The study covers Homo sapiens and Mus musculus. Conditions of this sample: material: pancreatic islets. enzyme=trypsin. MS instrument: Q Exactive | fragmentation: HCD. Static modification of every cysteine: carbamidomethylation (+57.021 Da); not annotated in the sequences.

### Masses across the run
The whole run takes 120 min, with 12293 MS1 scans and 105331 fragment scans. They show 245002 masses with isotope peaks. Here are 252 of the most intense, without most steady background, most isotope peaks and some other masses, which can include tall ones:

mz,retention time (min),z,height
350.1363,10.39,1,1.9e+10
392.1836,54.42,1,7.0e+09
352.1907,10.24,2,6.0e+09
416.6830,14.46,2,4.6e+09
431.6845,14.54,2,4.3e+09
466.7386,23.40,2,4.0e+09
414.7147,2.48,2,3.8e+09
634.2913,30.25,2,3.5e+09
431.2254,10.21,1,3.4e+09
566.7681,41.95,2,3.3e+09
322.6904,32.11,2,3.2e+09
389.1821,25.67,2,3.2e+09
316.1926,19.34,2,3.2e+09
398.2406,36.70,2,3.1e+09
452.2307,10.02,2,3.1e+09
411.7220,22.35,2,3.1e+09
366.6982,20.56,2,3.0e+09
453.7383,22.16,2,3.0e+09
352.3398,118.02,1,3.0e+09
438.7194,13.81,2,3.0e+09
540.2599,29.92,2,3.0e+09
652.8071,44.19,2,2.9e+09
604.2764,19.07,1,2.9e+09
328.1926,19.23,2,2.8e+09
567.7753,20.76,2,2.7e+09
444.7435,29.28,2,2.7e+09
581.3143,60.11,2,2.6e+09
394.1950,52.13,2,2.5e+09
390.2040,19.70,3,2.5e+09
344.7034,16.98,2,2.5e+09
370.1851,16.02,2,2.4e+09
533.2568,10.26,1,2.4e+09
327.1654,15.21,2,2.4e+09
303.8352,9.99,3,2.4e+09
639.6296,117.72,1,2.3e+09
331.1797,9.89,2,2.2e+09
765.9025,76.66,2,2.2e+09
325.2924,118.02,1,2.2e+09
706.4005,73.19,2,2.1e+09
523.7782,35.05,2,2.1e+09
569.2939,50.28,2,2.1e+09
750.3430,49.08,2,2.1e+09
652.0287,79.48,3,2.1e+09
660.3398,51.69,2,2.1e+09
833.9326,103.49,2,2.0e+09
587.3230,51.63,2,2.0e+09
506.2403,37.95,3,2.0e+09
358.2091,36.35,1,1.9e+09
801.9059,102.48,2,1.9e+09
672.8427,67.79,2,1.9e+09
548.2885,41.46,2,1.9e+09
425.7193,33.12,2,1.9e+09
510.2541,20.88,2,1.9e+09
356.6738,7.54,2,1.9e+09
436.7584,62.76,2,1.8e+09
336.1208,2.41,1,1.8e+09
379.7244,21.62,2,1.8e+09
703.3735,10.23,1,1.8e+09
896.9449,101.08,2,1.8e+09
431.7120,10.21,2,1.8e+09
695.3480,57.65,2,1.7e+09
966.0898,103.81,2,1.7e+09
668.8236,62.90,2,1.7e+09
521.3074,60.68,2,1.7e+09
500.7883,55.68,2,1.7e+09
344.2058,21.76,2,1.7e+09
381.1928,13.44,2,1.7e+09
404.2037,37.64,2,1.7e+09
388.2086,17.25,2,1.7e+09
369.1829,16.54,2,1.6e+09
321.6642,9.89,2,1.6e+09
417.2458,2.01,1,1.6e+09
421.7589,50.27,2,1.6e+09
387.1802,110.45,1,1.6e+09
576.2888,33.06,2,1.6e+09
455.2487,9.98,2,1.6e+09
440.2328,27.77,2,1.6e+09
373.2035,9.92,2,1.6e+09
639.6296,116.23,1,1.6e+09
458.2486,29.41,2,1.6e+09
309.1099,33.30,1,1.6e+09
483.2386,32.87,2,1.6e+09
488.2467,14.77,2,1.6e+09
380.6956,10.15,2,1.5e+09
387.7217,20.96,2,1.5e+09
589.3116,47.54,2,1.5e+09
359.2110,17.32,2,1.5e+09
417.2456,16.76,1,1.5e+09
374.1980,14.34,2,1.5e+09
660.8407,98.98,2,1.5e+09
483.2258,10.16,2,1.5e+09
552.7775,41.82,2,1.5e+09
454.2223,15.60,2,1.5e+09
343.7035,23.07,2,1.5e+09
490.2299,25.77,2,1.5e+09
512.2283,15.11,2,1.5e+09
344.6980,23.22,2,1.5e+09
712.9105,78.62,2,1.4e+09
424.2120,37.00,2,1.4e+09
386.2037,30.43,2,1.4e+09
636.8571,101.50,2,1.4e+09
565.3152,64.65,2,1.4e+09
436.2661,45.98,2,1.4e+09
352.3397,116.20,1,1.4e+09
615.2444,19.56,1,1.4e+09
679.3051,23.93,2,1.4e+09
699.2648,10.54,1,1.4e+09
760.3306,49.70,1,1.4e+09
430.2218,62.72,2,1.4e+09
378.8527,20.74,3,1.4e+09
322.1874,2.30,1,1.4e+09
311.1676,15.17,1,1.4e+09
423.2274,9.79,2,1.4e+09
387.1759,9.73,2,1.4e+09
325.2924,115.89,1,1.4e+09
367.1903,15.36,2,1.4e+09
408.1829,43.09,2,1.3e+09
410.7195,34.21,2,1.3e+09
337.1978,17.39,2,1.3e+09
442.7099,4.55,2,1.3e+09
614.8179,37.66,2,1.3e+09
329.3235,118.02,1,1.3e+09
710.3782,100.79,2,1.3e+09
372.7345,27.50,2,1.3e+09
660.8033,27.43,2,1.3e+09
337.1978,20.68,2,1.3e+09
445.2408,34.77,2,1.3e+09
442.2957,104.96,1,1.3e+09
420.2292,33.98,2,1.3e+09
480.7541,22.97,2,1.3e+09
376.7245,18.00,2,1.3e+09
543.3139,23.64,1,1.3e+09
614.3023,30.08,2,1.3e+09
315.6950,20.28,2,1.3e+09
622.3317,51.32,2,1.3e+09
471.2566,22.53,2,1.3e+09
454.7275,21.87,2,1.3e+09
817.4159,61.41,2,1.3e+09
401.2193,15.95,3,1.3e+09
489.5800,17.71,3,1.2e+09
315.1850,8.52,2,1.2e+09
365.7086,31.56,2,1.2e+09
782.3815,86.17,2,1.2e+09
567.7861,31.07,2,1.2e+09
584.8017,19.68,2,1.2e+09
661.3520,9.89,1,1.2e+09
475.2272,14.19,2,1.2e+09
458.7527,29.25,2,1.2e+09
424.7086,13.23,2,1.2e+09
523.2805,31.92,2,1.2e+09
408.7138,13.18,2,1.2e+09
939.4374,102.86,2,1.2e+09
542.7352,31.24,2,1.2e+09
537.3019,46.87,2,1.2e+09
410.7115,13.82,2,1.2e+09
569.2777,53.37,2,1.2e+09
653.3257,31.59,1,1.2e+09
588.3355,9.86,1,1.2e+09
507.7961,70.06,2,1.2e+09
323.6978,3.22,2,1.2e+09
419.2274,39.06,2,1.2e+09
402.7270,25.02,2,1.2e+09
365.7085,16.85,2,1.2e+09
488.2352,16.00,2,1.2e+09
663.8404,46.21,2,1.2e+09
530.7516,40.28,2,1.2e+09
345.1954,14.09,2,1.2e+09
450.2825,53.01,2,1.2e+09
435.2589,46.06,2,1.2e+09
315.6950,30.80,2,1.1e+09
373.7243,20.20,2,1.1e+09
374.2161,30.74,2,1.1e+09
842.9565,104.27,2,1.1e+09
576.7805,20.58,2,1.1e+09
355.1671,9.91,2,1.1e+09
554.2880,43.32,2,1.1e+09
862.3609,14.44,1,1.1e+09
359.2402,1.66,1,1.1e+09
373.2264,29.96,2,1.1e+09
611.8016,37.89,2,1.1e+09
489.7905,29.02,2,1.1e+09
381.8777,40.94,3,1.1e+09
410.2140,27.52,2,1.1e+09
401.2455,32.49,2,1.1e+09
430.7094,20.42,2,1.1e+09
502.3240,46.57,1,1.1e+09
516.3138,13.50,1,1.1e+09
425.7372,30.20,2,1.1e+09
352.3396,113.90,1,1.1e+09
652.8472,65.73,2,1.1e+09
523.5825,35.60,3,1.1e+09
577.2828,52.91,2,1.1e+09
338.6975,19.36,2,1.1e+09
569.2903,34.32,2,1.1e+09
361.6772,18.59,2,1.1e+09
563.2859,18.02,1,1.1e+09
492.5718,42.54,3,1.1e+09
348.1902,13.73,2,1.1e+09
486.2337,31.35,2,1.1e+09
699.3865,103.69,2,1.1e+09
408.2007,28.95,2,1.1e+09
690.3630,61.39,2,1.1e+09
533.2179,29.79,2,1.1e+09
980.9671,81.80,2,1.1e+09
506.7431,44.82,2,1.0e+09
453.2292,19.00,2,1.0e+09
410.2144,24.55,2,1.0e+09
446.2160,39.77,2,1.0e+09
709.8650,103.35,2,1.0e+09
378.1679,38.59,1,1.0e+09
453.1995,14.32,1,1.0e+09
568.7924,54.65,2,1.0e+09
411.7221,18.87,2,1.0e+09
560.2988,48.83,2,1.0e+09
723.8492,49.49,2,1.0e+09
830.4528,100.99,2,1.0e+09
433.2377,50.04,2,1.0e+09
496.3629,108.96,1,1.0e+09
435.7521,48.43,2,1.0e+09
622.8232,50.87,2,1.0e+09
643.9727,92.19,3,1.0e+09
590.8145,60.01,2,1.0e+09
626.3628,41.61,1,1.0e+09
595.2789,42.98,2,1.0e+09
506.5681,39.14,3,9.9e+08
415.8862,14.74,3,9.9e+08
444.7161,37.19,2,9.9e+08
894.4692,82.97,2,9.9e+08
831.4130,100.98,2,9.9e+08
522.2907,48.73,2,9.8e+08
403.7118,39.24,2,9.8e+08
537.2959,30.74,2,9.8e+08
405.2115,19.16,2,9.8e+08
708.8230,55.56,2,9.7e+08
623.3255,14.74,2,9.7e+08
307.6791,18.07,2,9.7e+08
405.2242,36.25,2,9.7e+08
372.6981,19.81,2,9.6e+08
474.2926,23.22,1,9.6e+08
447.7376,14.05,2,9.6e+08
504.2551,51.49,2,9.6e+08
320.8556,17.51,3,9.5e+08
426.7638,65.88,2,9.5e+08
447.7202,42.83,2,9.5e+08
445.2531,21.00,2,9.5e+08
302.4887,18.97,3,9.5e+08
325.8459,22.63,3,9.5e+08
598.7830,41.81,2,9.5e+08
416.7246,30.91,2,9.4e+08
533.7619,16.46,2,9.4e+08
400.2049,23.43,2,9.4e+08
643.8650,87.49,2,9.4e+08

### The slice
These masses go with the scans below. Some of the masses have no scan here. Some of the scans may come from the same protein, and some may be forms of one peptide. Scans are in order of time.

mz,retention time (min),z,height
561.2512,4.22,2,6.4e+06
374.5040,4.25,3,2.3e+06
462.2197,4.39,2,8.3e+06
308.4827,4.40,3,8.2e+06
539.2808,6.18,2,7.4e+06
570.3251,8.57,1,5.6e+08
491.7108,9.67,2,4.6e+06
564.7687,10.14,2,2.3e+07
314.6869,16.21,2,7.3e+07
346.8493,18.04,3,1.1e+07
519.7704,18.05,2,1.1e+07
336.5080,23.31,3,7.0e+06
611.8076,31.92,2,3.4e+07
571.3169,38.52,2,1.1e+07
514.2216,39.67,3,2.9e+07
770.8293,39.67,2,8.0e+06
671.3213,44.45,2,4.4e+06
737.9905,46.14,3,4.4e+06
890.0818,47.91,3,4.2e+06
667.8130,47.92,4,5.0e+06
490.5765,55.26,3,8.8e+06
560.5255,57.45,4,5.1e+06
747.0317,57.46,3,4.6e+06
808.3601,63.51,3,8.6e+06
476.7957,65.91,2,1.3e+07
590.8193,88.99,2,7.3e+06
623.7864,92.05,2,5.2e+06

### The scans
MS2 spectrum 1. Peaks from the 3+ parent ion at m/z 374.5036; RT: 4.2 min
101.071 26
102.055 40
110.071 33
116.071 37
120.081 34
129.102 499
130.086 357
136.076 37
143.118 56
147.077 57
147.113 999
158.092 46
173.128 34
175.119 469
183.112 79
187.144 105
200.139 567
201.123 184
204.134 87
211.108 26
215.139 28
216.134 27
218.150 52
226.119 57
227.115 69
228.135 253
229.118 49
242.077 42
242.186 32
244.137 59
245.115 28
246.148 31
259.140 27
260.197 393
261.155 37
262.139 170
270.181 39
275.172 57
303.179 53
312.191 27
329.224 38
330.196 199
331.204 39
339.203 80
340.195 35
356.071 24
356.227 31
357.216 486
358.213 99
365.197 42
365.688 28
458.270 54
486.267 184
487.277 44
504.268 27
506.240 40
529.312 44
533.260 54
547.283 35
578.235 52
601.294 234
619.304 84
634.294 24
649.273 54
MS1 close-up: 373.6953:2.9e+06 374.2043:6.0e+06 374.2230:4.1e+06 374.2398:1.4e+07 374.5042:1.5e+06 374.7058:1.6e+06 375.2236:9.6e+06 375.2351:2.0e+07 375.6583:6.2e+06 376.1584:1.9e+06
Match: KSEDEEDAAK (prob. 90%)
Labelled peaks: imm. E = 102.055, y1-H2O+ = 129.102, y1-NH3+ = 130.086, y1+ = 147.113, y2-H2O+ = 200.139, y2-NH3+ = 201.123, b2+ = 216.134, y2+ = 218.150, y5+ = 533.260

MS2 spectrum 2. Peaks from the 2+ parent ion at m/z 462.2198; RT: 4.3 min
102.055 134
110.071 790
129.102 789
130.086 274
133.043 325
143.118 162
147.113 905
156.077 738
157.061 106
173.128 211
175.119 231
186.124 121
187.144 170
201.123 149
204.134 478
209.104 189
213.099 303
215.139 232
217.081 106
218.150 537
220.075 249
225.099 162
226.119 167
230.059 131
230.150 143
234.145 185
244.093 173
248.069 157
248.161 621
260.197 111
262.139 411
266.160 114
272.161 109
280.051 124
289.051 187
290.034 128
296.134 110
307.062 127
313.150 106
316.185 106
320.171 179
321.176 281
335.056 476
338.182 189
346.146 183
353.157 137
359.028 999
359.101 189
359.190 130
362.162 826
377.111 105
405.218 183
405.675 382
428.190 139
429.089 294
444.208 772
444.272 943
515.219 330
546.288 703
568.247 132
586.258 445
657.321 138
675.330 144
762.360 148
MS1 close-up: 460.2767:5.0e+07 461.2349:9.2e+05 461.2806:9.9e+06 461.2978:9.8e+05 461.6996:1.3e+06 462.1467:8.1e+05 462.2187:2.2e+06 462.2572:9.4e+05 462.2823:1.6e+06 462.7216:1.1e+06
Match: LSHASSGAGH (prob. 99%)
Labelled peaks: imm. H = 110.071, y1+ = 156.077, a2+ = 173.128, b2+ = 201.123, y2+ = 213.099, int SHA = 296.134, b3-H2O+ = 320.171, b3+ = 338.182, y8-H2O++ = 353.157, y8++ = 362.162, y9++ = 405.675, y5+ = 428.190, y6+ = 515.219, y7-H2O+ = 568.247, y7+ = 586.258

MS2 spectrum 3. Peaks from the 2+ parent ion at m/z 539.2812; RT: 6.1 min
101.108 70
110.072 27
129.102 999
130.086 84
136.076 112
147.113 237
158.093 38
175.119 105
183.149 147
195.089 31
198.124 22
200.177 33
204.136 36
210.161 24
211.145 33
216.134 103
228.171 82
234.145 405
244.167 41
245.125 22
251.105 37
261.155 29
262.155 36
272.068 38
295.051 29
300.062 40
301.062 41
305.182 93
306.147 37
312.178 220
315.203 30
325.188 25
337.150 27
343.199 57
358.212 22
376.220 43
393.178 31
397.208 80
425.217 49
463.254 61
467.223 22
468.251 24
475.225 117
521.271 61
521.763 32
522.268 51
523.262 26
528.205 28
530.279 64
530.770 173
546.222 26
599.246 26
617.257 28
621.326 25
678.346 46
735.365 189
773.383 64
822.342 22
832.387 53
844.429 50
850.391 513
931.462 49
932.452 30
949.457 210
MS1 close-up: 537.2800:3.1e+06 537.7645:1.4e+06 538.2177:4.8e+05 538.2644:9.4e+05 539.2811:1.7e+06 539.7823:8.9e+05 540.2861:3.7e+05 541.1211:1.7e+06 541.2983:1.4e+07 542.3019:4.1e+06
Match: KVDGGGTSAASK (prob. 99%)
Labelled peaks: a1+ = 101.108, y1-H2O+ = 129.102, y1-NH3+ = 130.086, y1+ = 147.113, a2+ = 200.177, b2-H2O+ = 210.161, b2-NH3+ = 211.145, y2-H2O+ = 216.134, b2+ = 228.171, y2+ = 234.145, y3+ = 305.182, a3+ = 315.203, b3-H2O+ = 325.188, b3+ = 343.199, y4-H2O+ = 358.212, y4+ = 376.220, y5+ = 463.254, y11++ = 475.225, prec-H2O++ = 530.279, prec-NH3++ = 530.770, y7+ = 621.326, y8+ = 678.346, y9+ = 735.365, b9+ = 773.383, y10-H2O+ = 832.387, b10+ = 844.429, y10+ = 850.391, b11+ = 931.462, y11+ = 949.457

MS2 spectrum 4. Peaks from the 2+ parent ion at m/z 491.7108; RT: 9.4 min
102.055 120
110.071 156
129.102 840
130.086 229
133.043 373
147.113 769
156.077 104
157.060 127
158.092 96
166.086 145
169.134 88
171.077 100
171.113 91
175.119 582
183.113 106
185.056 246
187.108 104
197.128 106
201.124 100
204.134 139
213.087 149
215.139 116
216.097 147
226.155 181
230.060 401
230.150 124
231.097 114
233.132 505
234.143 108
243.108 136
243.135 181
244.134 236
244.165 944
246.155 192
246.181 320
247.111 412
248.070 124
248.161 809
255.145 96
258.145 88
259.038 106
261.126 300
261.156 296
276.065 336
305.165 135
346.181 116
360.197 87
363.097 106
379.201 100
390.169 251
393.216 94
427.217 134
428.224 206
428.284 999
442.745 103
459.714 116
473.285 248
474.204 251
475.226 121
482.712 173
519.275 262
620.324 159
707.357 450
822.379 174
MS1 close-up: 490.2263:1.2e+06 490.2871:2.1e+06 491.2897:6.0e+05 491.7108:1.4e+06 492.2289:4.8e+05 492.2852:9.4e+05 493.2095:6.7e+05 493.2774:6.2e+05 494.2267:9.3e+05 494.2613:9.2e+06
Match: CDSTSSTPK (prob. 99%)
Labelled peaks: y1-H2O+ = 129.102, y1-NH3+ = 130.086, a1+ = 133.043, y1+ = 147.113, y2-H2O+ = 226.155, y2+ = 244.165, a2+ = 248.070, b2+ = 276.065, b3+ = 363.097, y5+ = 519.275, y6+ = 620.324, y7+ = 707.357, y8+ = 822.379

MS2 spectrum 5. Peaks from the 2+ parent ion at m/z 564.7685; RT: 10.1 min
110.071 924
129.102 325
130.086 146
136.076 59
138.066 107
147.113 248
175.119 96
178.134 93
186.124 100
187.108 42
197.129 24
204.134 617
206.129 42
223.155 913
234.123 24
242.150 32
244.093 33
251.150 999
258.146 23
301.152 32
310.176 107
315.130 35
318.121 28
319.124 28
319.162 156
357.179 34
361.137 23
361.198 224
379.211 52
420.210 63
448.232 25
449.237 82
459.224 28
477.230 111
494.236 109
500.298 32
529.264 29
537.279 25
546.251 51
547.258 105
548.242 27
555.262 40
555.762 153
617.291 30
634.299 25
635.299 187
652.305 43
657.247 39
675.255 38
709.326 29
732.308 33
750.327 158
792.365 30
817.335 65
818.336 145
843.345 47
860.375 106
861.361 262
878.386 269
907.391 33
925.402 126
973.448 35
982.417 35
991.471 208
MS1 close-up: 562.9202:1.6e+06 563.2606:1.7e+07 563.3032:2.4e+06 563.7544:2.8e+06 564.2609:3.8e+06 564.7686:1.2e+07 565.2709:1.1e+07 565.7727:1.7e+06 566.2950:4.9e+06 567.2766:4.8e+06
Match: HLQDASGTDGK (prob. 99%)
Labelled peaks: imm. H = 110.071, y1-H2O+ = 129.102, y1-NH3+ = 130.086, y1+ = 147.113, y2-H2O+ = 186.124, y2-NH3+ = 187.108, y2+ = 204.134, a2+ = 223.155, int LQ = 242.150, int QD = 244.093, b2+ = 251.150, y3-H2O+ = 301.152, int QDA = 315.130, y3+ = 319.162, int LQD = 357.179, int SGTD = 361.137, b3-H2O+ = 361.198, b3+ = 379.211, y4+ = 420.210, y5-H2O+ = 459.224, y5+ = 477.230, b4+ = 494.236, y6-H2O+ = 546.251, b5-H2O+ = 547.258, b5-NH3+ = 548.242, prec-H2O++ = 555.762, y7-H2O+ = 617.291, b6-H2O+ = 634.299, y7+ = 635.299, b6+ = 652.305, b7+ = 709.326, y8+ = 750.327, b8-H2O+ = 792.365, y9-H2O+ = 860.375, y9-NH3+ = 861.361, y9+ = 878.386, b9-H2O+ = 907.391, b9+ = 925.402, b10+ = 982.417, y10+ = 991.471

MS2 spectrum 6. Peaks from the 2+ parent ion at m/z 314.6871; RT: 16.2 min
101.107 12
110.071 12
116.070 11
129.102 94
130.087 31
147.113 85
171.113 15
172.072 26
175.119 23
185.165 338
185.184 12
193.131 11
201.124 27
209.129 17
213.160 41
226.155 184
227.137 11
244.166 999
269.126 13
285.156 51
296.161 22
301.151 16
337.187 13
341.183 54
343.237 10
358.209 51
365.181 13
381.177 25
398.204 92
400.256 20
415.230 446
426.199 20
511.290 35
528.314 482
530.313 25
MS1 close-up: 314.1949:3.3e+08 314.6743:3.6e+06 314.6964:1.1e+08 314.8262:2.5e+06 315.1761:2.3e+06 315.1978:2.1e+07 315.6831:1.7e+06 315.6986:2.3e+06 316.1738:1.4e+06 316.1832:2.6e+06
Match: unidentified

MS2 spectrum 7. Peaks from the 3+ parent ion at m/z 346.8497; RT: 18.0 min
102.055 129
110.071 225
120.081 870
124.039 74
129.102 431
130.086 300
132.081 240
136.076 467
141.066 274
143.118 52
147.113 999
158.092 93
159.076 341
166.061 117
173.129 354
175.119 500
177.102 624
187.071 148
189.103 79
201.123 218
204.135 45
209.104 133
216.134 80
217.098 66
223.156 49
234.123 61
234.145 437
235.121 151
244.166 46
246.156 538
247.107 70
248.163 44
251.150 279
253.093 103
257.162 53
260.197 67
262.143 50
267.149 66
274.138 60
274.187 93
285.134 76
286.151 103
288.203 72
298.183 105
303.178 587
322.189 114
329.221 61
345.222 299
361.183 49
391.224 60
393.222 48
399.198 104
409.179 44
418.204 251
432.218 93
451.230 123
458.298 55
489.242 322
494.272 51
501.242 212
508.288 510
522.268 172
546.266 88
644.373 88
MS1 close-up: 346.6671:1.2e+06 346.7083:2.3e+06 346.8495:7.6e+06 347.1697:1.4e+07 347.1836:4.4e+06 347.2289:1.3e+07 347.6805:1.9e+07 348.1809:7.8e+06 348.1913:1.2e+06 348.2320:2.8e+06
Match: GEAHQEVLR (prob. 90%)
Labelled peaks: imm. E = 102.055, imm. H = 110.071, y1-NH3+ = 158.092, a2+ = 159.076, y1+ = 175.119, b2+ = 187.071, y2+ = 288.203, y6++ = 391.224, y5+ = 644.373

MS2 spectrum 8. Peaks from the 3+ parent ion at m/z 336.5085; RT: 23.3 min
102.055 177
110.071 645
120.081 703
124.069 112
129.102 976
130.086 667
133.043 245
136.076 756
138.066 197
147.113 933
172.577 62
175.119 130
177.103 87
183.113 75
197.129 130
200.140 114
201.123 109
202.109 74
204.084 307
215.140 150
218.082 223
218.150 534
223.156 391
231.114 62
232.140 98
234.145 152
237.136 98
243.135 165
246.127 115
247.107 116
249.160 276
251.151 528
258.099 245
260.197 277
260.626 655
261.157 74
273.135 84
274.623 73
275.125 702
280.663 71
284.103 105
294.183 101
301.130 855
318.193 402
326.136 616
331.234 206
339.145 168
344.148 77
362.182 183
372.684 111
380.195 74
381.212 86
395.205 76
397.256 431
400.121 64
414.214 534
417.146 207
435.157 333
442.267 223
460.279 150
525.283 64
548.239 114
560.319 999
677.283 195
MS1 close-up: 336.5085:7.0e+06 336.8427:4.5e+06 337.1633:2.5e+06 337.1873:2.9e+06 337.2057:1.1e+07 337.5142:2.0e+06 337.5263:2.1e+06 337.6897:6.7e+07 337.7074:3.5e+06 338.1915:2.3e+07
Match: HHCLELAK (prob. 99%)
Labelled peaks: imm. E = 102.055, imm. H = 110.071, y1-H2O+ = 129.102, y1-NH3+ = 130.086, imm. C(cam) = 133.043, b2++ = 138.066, y1+ = 147.113, y2-H2O+ = 200.140, y2-NH3+ = 201.123, b3++ = 218.082, y2+ = 218.150, b4++ = 274.623, b2+ = 275.125, y3+ = 331.234, b5++ = 339.145, b3-H2O+ = 417.146, b3+ = 435.157, y4-H2O+ = 442.267, y4+ = 460.279, b4+ = 548.239, b5+ = 677.283

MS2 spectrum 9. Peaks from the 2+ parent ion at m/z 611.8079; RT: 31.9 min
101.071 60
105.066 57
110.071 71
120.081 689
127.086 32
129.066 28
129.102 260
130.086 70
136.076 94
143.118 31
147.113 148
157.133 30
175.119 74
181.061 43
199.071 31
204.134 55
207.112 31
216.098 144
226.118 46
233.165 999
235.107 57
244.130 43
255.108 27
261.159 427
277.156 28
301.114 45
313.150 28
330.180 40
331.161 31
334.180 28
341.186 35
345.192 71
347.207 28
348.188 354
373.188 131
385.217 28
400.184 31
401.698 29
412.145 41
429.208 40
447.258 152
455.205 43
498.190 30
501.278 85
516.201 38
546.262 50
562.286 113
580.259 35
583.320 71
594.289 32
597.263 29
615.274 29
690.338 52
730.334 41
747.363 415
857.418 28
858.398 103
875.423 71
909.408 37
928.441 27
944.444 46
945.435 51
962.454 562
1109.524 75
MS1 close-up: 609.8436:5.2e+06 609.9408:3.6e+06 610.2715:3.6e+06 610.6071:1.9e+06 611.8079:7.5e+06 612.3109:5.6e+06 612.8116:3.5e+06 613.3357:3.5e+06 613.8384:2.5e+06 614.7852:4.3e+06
Match: LFSQGQDVSNK (prob. 99%)
Labelled peaks: imm. Q = 101.071, imm. F = 120.081, y1-H2O+ = 129.102, y1-NH3+ = 130.086, y1+ = 147.113, int FS-CO = 207.112, int SQ = 216.098, a2+ = 233.165, int FS = 235.107, y2-NH3+ = 244.130, b2+ = 261.159, int GQD = 301.114, b3-H2O+ = 330.180, y3-NH3+ = 331.161, b3+ = 348.188, int GQDV = 400.184, y8-H2O++ = 429.208, y4+ = 447.258, y10-H2O++ = 546.262, y5+ = 562.286, y6+ = 690.338, y7-NH3+ = 730.334, y7+ = 747.363, b8-H2O+ = 857.418, b8-NH3+ = 858.398, b8+ = 875.423, b9-H2O+ = 944.444, b9-NH3+ = 945.435, b9+ = 962.454, y10+ = 1109.524

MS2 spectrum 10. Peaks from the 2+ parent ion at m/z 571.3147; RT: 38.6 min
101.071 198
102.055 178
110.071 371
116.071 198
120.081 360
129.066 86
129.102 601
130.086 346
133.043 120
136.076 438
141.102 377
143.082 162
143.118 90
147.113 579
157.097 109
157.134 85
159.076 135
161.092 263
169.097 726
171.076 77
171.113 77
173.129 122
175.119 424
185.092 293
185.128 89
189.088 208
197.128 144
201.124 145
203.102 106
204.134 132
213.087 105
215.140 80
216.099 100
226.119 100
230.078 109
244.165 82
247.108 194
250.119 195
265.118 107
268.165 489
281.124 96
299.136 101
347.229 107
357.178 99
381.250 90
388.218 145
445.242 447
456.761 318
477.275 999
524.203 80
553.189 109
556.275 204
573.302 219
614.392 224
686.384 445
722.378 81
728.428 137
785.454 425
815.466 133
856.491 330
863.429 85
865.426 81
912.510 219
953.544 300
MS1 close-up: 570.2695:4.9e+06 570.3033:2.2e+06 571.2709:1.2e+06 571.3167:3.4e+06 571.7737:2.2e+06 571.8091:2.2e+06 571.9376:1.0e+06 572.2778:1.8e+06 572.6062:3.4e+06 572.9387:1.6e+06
Match: STPAVIQGPSGK (prob. 99%)
Labelled peaks: imm. Q = 101.071, y1-H2O+ = 129.102, y1-NH3+ = 130.086, y1+ = 147.113, a2+ = 161.092, b2-H2O+ = 171.076, b2+ = 189.088, y2+ = 204.134, int PAV = 268.165, int GPSG = 299.136, b4+ = 357.178, int PAVI = 381.250, y4+ = 388.218, y5+ = 445.242, y10++ = 477.275, y6-NH3+ = 556.275, y6+ = 573.302, y7+ = 686.384, y8+ = 785.454, y9+ = 856.491, y10+ = 953.544

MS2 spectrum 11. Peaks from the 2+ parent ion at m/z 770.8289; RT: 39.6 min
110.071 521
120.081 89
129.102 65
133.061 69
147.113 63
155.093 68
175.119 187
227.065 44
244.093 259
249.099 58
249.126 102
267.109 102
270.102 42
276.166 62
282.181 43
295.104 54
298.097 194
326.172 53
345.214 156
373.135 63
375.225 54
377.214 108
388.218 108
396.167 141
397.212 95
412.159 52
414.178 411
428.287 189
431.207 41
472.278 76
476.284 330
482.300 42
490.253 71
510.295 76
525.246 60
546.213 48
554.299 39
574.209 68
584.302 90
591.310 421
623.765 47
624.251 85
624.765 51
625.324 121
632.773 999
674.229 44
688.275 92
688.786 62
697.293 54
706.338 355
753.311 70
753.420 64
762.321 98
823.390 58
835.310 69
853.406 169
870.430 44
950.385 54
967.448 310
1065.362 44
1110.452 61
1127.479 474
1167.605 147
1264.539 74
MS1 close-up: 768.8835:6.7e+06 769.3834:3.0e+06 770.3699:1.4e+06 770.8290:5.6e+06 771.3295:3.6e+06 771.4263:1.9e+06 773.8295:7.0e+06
Match: FEHCNFN[Deamidated]DVTTR (prob. 99%)
Labelled peaks: imm. H = 110.071, imm. F = 120.081, y1+ = 175.119, int EH-H2O = 249.099, a2+ = 249.126, int EH = 267.109, int HC-CO = 270.102, y2+ = 276.166, int HC = 298.097, y3+ = 377.214, b3-H2O+ = 396.167, b3+ = 414.178, y4+ = 476.284, a4+ = 546.213, b4+ = 574.209, y5+ = 591.310, y10-H2O++ = 623.765, y10++ = 632.773, y11-NH3++ = 688.786, y11++ = 697.293, y6+ = 706.338, prec-NH3++ = 762.321, y7+ = 853.406, y8+ = 967.448, y9-NH3+ = 1110.452, y9+ = 1127.479, y10+ = 1264.539

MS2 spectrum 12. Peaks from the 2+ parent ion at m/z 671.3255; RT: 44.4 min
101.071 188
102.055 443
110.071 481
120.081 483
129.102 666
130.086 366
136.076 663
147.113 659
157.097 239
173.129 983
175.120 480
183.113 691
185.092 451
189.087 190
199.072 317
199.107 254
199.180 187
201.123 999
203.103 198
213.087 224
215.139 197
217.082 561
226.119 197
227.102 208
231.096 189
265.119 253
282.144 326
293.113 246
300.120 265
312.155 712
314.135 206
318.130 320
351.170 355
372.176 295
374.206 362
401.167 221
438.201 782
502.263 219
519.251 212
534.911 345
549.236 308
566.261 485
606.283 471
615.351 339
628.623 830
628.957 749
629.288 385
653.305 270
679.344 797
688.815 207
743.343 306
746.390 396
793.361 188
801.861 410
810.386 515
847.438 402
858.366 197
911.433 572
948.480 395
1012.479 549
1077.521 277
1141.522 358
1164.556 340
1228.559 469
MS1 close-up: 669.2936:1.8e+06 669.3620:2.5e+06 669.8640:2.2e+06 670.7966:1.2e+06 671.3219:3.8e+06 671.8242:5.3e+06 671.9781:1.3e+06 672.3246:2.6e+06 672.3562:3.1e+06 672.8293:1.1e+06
Match: ISETTMLQSGM[Oxidation]K (prob. 99%)
Labelled peaks: imm. Q = 101.071, imm. E = 102.055, y1-H2O+ = 129.102, y1-NH3+ = 130.086, y1+ = 147.113, a2+ = 173.129, b2-H2O+ = 183.113, b2+ = 201.123, int SET-H2O = 300.120, b3-H2O+ = 312.155, int SET = 318.130, y3+ = 351.170, y4-CH4SO+ = 374.206, y4+ = 438.201, y5-CH4SO+ = 502.263, y5-NH3+ = 549.236, y5+ = 566.261, y6-CH4SO+ = 615.351, y6+ = 679.344, y7-CH4SO+ = 746.390, y7-NH3+ = 793.361, y7+ = 810.386, y8-CH4SO+ = 847.438, y8+ = 911.433, y9-CH4SO+ = 948.480, y9+ = 1012.479, y10-CH4SO+ = 1077.521, y10+ = 1141.522, y11-CH4SO+ = 1164.556, y11+ = 1228.559

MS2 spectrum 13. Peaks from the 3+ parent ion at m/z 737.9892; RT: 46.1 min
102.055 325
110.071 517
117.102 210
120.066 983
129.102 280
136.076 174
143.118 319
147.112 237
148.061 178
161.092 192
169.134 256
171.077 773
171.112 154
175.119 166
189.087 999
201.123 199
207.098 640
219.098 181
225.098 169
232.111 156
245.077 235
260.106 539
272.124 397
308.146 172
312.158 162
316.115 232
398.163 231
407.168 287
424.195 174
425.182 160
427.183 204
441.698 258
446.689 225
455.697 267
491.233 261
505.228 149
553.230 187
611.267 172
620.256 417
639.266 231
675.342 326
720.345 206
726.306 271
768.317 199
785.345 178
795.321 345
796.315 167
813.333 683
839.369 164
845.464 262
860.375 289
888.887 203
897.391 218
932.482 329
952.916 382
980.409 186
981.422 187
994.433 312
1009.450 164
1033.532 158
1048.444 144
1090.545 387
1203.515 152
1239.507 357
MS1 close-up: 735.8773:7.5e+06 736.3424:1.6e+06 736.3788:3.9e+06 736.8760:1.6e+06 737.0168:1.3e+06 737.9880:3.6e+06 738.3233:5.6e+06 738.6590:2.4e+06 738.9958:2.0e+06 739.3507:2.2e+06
Match: VCNQHSSPVDDIESHAQTST (prob. 99%)
Labelled peaks: y1-H2O+ = 102.055, imm. H = 110.071, y1+ = 120.066, y2-H2O+ = 189.087, y2+ = 207.098, int HS = 225.098, a2+ = 232.111, b2+ = 260.106, int SSP = 272.124, y3+ = 308.146, int PVD = 312.158, b7-H2O++ = 398.163, b7++ = 407.168, int SHAQ = 424.195, int PVDD = 427.183, b8-H2O++ = 446.689, b8++ = 455.697, b9++ = 505.228, b11++ = 620.256, b5+ = 639.266, b6+ = 726.306, b7-H2O+ = 795.321, b7-NH3+ = 796.315, b7+ = 813.333, y8+ = 860.375, b16++ = 888.887, b17++ = 952.916, b18-H2O++ = 994.433, b9+ = 1009.450, y19-NH3++ = 1048.444, y11+ = 1203.515, b11+ = 1239.507

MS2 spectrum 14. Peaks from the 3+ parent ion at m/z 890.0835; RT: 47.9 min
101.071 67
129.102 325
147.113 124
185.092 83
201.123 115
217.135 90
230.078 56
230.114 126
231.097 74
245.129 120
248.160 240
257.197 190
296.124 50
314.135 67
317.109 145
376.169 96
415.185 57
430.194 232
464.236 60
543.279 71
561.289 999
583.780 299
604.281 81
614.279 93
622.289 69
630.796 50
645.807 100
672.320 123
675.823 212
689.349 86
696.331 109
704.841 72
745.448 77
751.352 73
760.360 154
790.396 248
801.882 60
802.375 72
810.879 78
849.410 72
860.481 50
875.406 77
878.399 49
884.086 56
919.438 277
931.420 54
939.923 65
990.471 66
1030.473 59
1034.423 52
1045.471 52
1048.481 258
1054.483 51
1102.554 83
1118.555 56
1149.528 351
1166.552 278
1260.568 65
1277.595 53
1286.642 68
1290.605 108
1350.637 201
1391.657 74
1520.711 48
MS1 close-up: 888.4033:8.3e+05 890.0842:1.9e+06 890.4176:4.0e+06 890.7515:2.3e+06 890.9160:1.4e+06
Match: KKPFMLDEEGDTQTEETQPSETK (prob. 99%)
Labelled peaks: imm. Q = 101.071, b2++ = 129.102, y1+ = 147.113, int PS = 185.092, int PF-CO = 217.135, int TQ = 230.114, int TE = 231.097, int PF = 245.129, y2+ = 248.160, b2+ = 257.197, int PSE-H2O = 296.124, int PSE = 314.135, int PFM = 376.169, int PSET = 415.185, y4+ = 464.236, y5-H2O+ = 543.279, y5+ = 561.289, int PFMLD = 604.281, b11++ = 645.807, y6-NH3+ = 672.320, y6+ = 689.349, b12++ = 696.331, b6+ = 745.448, b13-H2O++ = 751.352, b13++ = 760.360, y7+ = 790.396, b14-H2O++ = 801.882, b14-NH3++ = 802.375, b14++ = 810.879, b7+ = 860.481, b15++ = 875.406, prec-H2O+++ = 884.086, y8+ = 919.438, b16-NH3++ = 931.420, b16++ = 939.923, y9-H2O+ = 1030.473, b18-H2O++ = 1045.471, y9+ = 1048.481, b18++ = 1054.483, b9+ = 1118.555, y10+ = 1149.528, y11-NH3+ = 1260.568, y11+ = 1277.595, b11+ = 1290.605, b12+ = 1391.657

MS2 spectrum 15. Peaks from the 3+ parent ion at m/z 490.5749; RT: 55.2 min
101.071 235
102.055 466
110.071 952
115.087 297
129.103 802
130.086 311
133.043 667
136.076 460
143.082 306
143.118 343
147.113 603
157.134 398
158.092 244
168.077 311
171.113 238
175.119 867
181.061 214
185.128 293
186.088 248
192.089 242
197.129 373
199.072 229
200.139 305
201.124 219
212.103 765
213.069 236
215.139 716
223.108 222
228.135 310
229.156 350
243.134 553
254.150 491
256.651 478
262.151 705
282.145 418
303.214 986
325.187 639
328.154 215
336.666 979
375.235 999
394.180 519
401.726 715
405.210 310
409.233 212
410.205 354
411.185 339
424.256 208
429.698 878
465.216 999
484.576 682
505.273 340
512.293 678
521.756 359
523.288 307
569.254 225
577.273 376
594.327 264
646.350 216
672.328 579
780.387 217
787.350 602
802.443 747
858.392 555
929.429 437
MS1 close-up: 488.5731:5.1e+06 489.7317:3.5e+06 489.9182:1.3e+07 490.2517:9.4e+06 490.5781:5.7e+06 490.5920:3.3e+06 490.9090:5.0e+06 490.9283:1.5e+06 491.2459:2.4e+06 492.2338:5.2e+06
Match: QGLELAADCHLSR (prob. 90%)
Labelled peaks: a1+ = 101.071, imm. E = 102.055, imm. H = 110.071, int AA-CO = 115.087, imm. C(cam) = 133.043, int AA = 143.082, int GL-CO = 143.118, int LA-CO = 157.134, a2+ = 158.092, b2-H2O+ = 168.077, int GL = 171.113, y1+ = 175.119, int LA = 185.128, b2+ = 186.088, int LS = 201.124, int LE-CO = 215.139, int LE = 243.134, y4++ = 256.651, y2+ = 262.151, b3-NH3+ = 282.145, y5-NH3++ = 328.154, y5++ = 336.666, y3+ = 375.235, y6++ = 394.180, b4-H2O+ = 410.205, b4-NH3+ = 411.185, y7++ = 429.698, y8++ = 465.216, prec-H2O+++ = 484.576, y4+ = 512.293, y9++ = 521.756, b5-H2O+ = 523.288, y10-H2O++ = 577.273, b6-H2O+ = 594.327, y5+ = 672.328, b8-H2O+ = 780.387, y6+ = 787.350, y7+ = 858.392, y8+ = 929.429

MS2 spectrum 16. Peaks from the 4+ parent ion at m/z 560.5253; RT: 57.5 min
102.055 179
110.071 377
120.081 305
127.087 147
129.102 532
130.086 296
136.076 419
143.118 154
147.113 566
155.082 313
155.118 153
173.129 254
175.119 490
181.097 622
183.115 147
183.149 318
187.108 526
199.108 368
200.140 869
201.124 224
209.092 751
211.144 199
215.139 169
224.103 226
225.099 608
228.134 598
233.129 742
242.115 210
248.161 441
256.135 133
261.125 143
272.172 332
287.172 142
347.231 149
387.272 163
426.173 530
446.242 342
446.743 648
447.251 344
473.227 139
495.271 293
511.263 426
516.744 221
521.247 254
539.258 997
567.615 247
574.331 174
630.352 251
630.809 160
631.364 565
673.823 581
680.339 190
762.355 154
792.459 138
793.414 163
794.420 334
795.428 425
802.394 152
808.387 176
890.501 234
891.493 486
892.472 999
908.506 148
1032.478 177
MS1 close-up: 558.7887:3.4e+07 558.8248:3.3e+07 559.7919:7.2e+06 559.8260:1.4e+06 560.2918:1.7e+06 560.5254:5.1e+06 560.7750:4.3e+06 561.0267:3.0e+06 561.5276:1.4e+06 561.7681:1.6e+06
Match: SHSGGIPGSLSGGISHNSMEVTK (prob. 99%)
Labelled peaks: imm. E = 102.055, imm. H = 110.071, y1-H2O+ = 129.102, y1-NH3+ = 130.086, y1+ = 147.113, int PGS-H2O = 224.103, b2+ = 225.099, int GGI = 228.134, int PGS = 242.115, y2+ = 248.161, b6-H2O++ = 261.125, y3+ = 347.231, b5+ = 426.173, y8++ = 473.227, a6+ = 511.263, y9++ = 516.744, b6-H2O+ = 521.247, b6+ = 539.258, y17+++ = 567.615, y13++ = 673.823, b9-H2O+ = 762.355, y16++ = 802.394, y7+ = 808.387, y9+ = 1032.478

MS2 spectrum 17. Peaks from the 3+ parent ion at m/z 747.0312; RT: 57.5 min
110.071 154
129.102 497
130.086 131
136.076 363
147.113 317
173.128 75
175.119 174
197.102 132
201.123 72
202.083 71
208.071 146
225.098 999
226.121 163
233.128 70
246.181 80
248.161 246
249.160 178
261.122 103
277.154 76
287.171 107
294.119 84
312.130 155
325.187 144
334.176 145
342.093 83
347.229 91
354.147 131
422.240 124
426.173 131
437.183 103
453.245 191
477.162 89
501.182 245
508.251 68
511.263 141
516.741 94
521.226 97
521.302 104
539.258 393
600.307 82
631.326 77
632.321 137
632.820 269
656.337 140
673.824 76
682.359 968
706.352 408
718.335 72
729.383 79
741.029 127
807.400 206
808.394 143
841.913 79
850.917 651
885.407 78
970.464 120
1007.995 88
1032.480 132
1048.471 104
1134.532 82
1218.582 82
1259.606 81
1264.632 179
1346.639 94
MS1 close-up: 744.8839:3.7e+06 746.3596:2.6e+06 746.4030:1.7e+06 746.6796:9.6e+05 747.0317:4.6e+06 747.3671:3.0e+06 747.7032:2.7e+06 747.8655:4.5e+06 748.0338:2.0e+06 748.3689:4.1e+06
Same neutral mass as scan 16, at another charge and at about the same time. Recurring here: that scan's b6+, y1+, y2+, y3+, y7+, y9+, y9++ and y13++.
Match: SHSGGIPGSLSGGISHNSMEVTK (prob. 99%)
Labelled peaks: imm. H = 110.071, y1-H2O+ = 129.102, y1-NH3+ = 130.086, y1+ = 147.113, a2+ = 197.102, int SGG = 202.083, b2+ = 225.098, y2+ = 248.161, b3-H2O+ = 294.119, b3+ = 312.130, int GGIP = 325.187, y3+ = 347.229, b5+ = 426.173, a6+ = 511.263, y9++ = 516.741, b6+ = 539.258, y13++ = 673.824, prec-H2O+++ = 741.029, y7+ = 808.394, y17-H2O++ = 841.913, y17++ = 850.917, y21++ = 1007.995, y9+ = 1032.480, y12+ = 1259.606, y13+ = 1346.639

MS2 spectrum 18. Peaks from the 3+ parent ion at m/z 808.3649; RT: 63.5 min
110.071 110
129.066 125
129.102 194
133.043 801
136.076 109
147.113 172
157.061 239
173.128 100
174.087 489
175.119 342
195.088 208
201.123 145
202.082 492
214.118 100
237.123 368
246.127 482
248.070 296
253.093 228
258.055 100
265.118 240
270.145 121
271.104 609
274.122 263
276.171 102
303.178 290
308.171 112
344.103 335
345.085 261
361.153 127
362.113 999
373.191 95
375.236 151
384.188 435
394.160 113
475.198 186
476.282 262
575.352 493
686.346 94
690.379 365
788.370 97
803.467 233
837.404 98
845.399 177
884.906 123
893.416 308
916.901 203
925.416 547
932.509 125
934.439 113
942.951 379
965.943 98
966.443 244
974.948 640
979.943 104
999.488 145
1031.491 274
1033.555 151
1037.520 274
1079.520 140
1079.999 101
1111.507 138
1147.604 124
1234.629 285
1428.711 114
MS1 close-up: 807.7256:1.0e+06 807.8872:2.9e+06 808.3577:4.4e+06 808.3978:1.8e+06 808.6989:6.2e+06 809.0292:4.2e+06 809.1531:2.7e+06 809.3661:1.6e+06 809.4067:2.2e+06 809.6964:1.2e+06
Match: NSCIVCNM[Oxidation]GHSNTEIDVTSLR (prob. 99%)
Labelled peaks: imm. H = 110.071, imm. C(cam) = 133.043, int VT-CO = 173.128, a2+ = 174.087, y1+ = 175.119, int GH = 195.088, int VT = 201.123, b2+ = 202.082, int CI-CO = 246.127, int SC = 248.070, int CI = 274.122, b3-H2O+ = 344.103, b3-NH3+ = 345.085, int SCI = 361.153, b3+ = 362.113, int CIV = 373.191, y3+ = 375.236, b4+ = 475.198, y4+ = 476.282, y5+ = 575.352, y12++ = 686.346, y6+ = 690.379, y14++ = 788.370, y7+ = 803.467, y15++ = 845.399, y16-CH4SO++ = 893.416, y16-NH3++ = 916.901, y16++ = 925.416, y8+ = 932.509, y17-CH4SO++ = 942.951, y17-H2O++ = 965.943, y17-NH3++ = 966.443, y17++ = 974.948, y18-CH4SO++ = 999.488, y18++ = 1031.491, y9+ = 1033.555, y19++ = 1111.507, y10+ = 1147.604, y11+ = 1234.629, y13+ = 1428.711

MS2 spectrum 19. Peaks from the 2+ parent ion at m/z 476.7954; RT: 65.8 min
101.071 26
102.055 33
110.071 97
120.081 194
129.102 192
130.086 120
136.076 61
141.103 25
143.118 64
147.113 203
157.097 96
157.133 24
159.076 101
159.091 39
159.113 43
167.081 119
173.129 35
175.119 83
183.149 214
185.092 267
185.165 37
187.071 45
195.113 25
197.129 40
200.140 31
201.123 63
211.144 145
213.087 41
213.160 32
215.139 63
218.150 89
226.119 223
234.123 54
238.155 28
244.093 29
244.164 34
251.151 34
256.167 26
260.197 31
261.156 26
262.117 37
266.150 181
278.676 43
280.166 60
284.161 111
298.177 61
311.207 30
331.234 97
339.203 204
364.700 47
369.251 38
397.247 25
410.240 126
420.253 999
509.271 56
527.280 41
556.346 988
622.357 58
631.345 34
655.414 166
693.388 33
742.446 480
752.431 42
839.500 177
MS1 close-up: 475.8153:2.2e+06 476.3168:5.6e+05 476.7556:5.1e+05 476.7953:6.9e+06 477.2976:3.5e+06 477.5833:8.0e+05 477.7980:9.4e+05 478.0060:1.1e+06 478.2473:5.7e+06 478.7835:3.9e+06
Match: LPSVPQIAK (prob. 99%)
Labelled peaks: imm. Q = 101.071, y1-H2O+ = 129.102, y1-NH3+ = 130.086, y1+ = 147.113, int PS-CO = 157.097, int PS-H2O = 167.081, a2+ = 183.149, int PS = 185.092, int VP = 197.129, y2-H2O+ = 200.140, y2-NH3+ = 201.123, b2+ = 211.144, y2+ = 218.150, int PQ = 226.119, int PSV-H2O = 266.150, y5++ = 278.676, b3-H2O+ = 280.166, int PSV = 284.161, b3+ = 298.177, y3+ = 331.234, int PQI = 339.203, a4+ = 369.251, b4+ = 397.247, int PQIA = 410.240, y8++ = 420.253, int PSVPQ = 509.271, y5+ = 556.346, b6+ = 622.357, y6+ = 655.414, y7+ = 742.446, y8+ = 839.500

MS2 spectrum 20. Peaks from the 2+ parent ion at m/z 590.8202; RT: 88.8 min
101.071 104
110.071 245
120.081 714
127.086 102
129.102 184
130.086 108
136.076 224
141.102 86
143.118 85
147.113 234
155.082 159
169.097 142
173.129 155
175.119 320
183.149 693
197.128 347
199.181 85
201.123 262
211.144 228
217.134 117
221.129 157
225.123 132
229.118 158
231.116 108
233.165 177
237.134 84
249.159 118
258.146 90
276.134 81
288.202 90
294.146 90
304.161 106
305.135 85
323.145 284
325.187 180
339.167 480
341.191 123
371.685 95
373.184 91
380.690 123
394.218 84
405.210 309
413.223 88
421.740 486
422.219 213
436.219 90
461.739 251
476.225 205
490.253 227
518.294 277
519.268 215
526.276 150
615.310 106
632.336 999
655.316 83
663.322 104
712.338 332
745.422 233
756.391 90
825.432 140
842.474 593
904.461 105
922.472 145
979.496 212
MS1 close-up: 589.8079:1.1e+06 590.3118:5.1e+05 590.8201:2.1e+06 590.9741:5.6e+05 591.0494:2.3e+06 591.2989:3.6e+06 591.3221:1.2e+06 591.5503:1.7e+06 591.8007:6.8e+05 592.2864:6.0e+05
Match: [Gln->pyro-Glu]-QLNPINLTER (prob. 99%)
Labelled peaks: imm. Q = 101.071, y1+ = 175.119, a2+ = 197.128, b2+ = 225.123, y2+ = 304.161, int LNP = 325.187, b3+ = 339.167, y3+ = 405.210, y7-NH3++ = 413.223, y7++ = 421.740, b4+ = 436.219, y4+ = 518.294, y5-NH3+ = 615.310, y5+ = 632.336, y6+ = 745.422, y7+ = 842.474

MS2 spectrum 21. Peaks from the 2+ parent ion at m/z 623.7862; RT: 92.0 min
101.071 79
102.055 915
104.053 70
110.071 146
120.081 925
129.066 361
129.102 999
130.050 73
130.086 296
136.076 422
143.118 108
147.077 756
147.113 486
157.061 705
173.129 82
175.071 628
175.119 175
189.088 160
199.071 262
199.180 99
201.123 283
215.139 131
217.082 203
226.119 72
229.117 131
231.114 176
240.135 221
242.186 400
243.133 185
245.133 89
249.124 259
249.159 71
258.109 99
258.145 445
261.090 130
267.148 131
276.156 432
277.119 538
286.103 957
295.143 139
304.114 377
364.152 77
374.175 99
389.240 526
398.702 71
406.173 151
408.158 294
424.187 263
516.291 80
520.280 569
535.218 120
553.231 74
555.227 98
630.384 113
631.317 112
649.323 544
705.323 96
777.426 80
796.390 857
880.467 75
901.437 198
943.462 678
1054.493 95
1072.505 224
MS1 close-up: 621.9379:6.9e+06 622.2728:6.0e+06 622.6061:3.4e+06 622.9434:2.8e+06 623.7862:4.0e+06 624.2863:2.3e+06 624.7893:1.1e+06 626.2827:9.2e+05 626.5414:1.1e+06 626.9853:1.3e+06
Match: SSEFFEMLEK (prob. 99%)
Labelled peaks: imm. E = 102.055, imm. M = 104.053, imm. F = 120.081, y1-H2O+ = 129.102, y1-NH3+ = 130.086, a2+ = 147.077, y1+ = 147.113, b2-H2O+ = 157.061, b2+ = 175.071, int SE-CO = 189.088, int SE-H2O = 199.071, int LE-CO = 215.139, int SE = 217.082, int LE = 243.133, int ML = 245.133, int EF-CO = 249.124, y2-H2O+ = 258.145, int EM = 261.090, int FF-CO = 267.148, y2+ = 276.156, int EF = 277.119, b3-H2O+ = 286.103, int FF = 295.143, b3+ = 304.114, int SEF = 364.152, int EML = 374.175, y3+ = 389.240, y6++ = 398.702, int FEM = 408.158, int EFF = 424.187, y4+ = 520.280, int EFFE = 553.231, int FFEM = 555.227, y5-H2O+ = 631.317, y5+ = 649.323, y6+ = 796.390, y7+ = 943.462, y8-H2O+ = 1054.493, y8+ = 1072.505

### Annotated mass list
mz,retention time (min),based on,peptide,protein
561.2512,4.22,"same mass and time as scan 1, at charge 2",KSEDEEDAAK,RTCA
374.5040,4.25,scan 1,KSEDEEDAAK,RTCA
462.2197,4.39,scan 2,LSHASSGAGH,RAP1GAP2
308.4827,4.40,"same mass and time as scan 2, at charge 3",LSHASSGAGH,RAP1GAP2
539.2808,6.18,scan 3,KVDGGGTSAASK,GPR108
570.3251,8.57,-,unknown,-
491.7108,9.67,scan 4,CDSTSSTPK,RAP1GAP2
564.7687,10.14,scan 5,HLQDASGTDGK,GPR108
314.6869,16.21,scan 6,unknown,-
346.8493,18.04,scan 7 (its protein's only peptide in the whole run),GEAHQEVLR,ZDHHC2 (rests on one peptide)
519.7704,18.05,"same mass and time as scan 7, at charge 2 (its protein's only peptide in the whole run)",GEAHQEVLR,ZDHHC2 (rests on one peptide)
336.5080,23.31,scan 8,HHCLELAK,NUP107
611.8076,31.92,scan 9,LFSQGQDVSNK,AFDN
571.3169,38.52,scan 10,STPAVIQGPSGK,GPR108
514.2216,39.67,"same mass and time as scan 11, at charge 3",FEHCNFN[Deamidated]DVTTR,CD59
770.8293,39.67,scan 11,FEHCNFN[Deamidated]DVTTR,CD59
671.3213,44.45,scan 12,ISETTMLQSGM[Oxidation]K,AFDN
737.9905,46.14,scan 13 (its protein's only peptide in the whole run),VCNQHSSPVDDIESHAQTST,PITPNC1 (rests on one peptide)
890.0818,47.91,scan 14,KKPFMLDEEGDTQTEETQPSETK,EIF2S2
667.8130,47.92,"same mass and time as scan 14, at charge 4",KKPFMLDEEGDTQTEETQPSETK,EIF2S2
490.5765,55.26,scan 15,QGLELAADCHLSR,AFDN
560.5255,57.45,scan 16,SHSGGIPGSLSGGISHNSMEVTK,RAP1GAP2
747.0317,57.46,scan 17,SHSGGIPGSLSGGISHNSMEVTK,RAP1GAP2
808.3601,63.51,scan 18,NSCIVCNM[Oxidation]GHSNTEIDVTSLR,AHCYL1
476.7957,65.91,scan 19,LPSVPQIAK,RAP1GAP2
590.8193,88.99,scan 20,[Gln->pyro-Glu]-QLNPINLTER,RTCA
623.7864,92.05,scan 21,SSEFFEMLEK,RAP1GAP2

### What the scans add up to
- Scans 1 and 20: 2 peptides of RNA 3'-terminal phosphate cyclase (RTCA, O00442). These scans cover residues 177-186 and 340-349 of its 366 residues.
- Scans 2, 4, 16, 17, 19 and 21: 5 peptides of Rap1 GTPase-activating protein 2 (RAP1GAP2, Q684P5). These scans cover residues 56-65, 217-225, 518-540, 584-592 and 721-730 of its 730 residues.
- Scans 3, 5 and 10: 3 peptides of Protein GPR108 (GPR108, Q9NPR9). These scans cover residues 163-174, 177-188 and 423-433 of its 543 residues.
- Scans 9, 12 and 15: 3 peptides of Afadin (AFDN, P55196). These scans cover residues 477-488, 833-845 and 1797-1807 of its 1824 residues.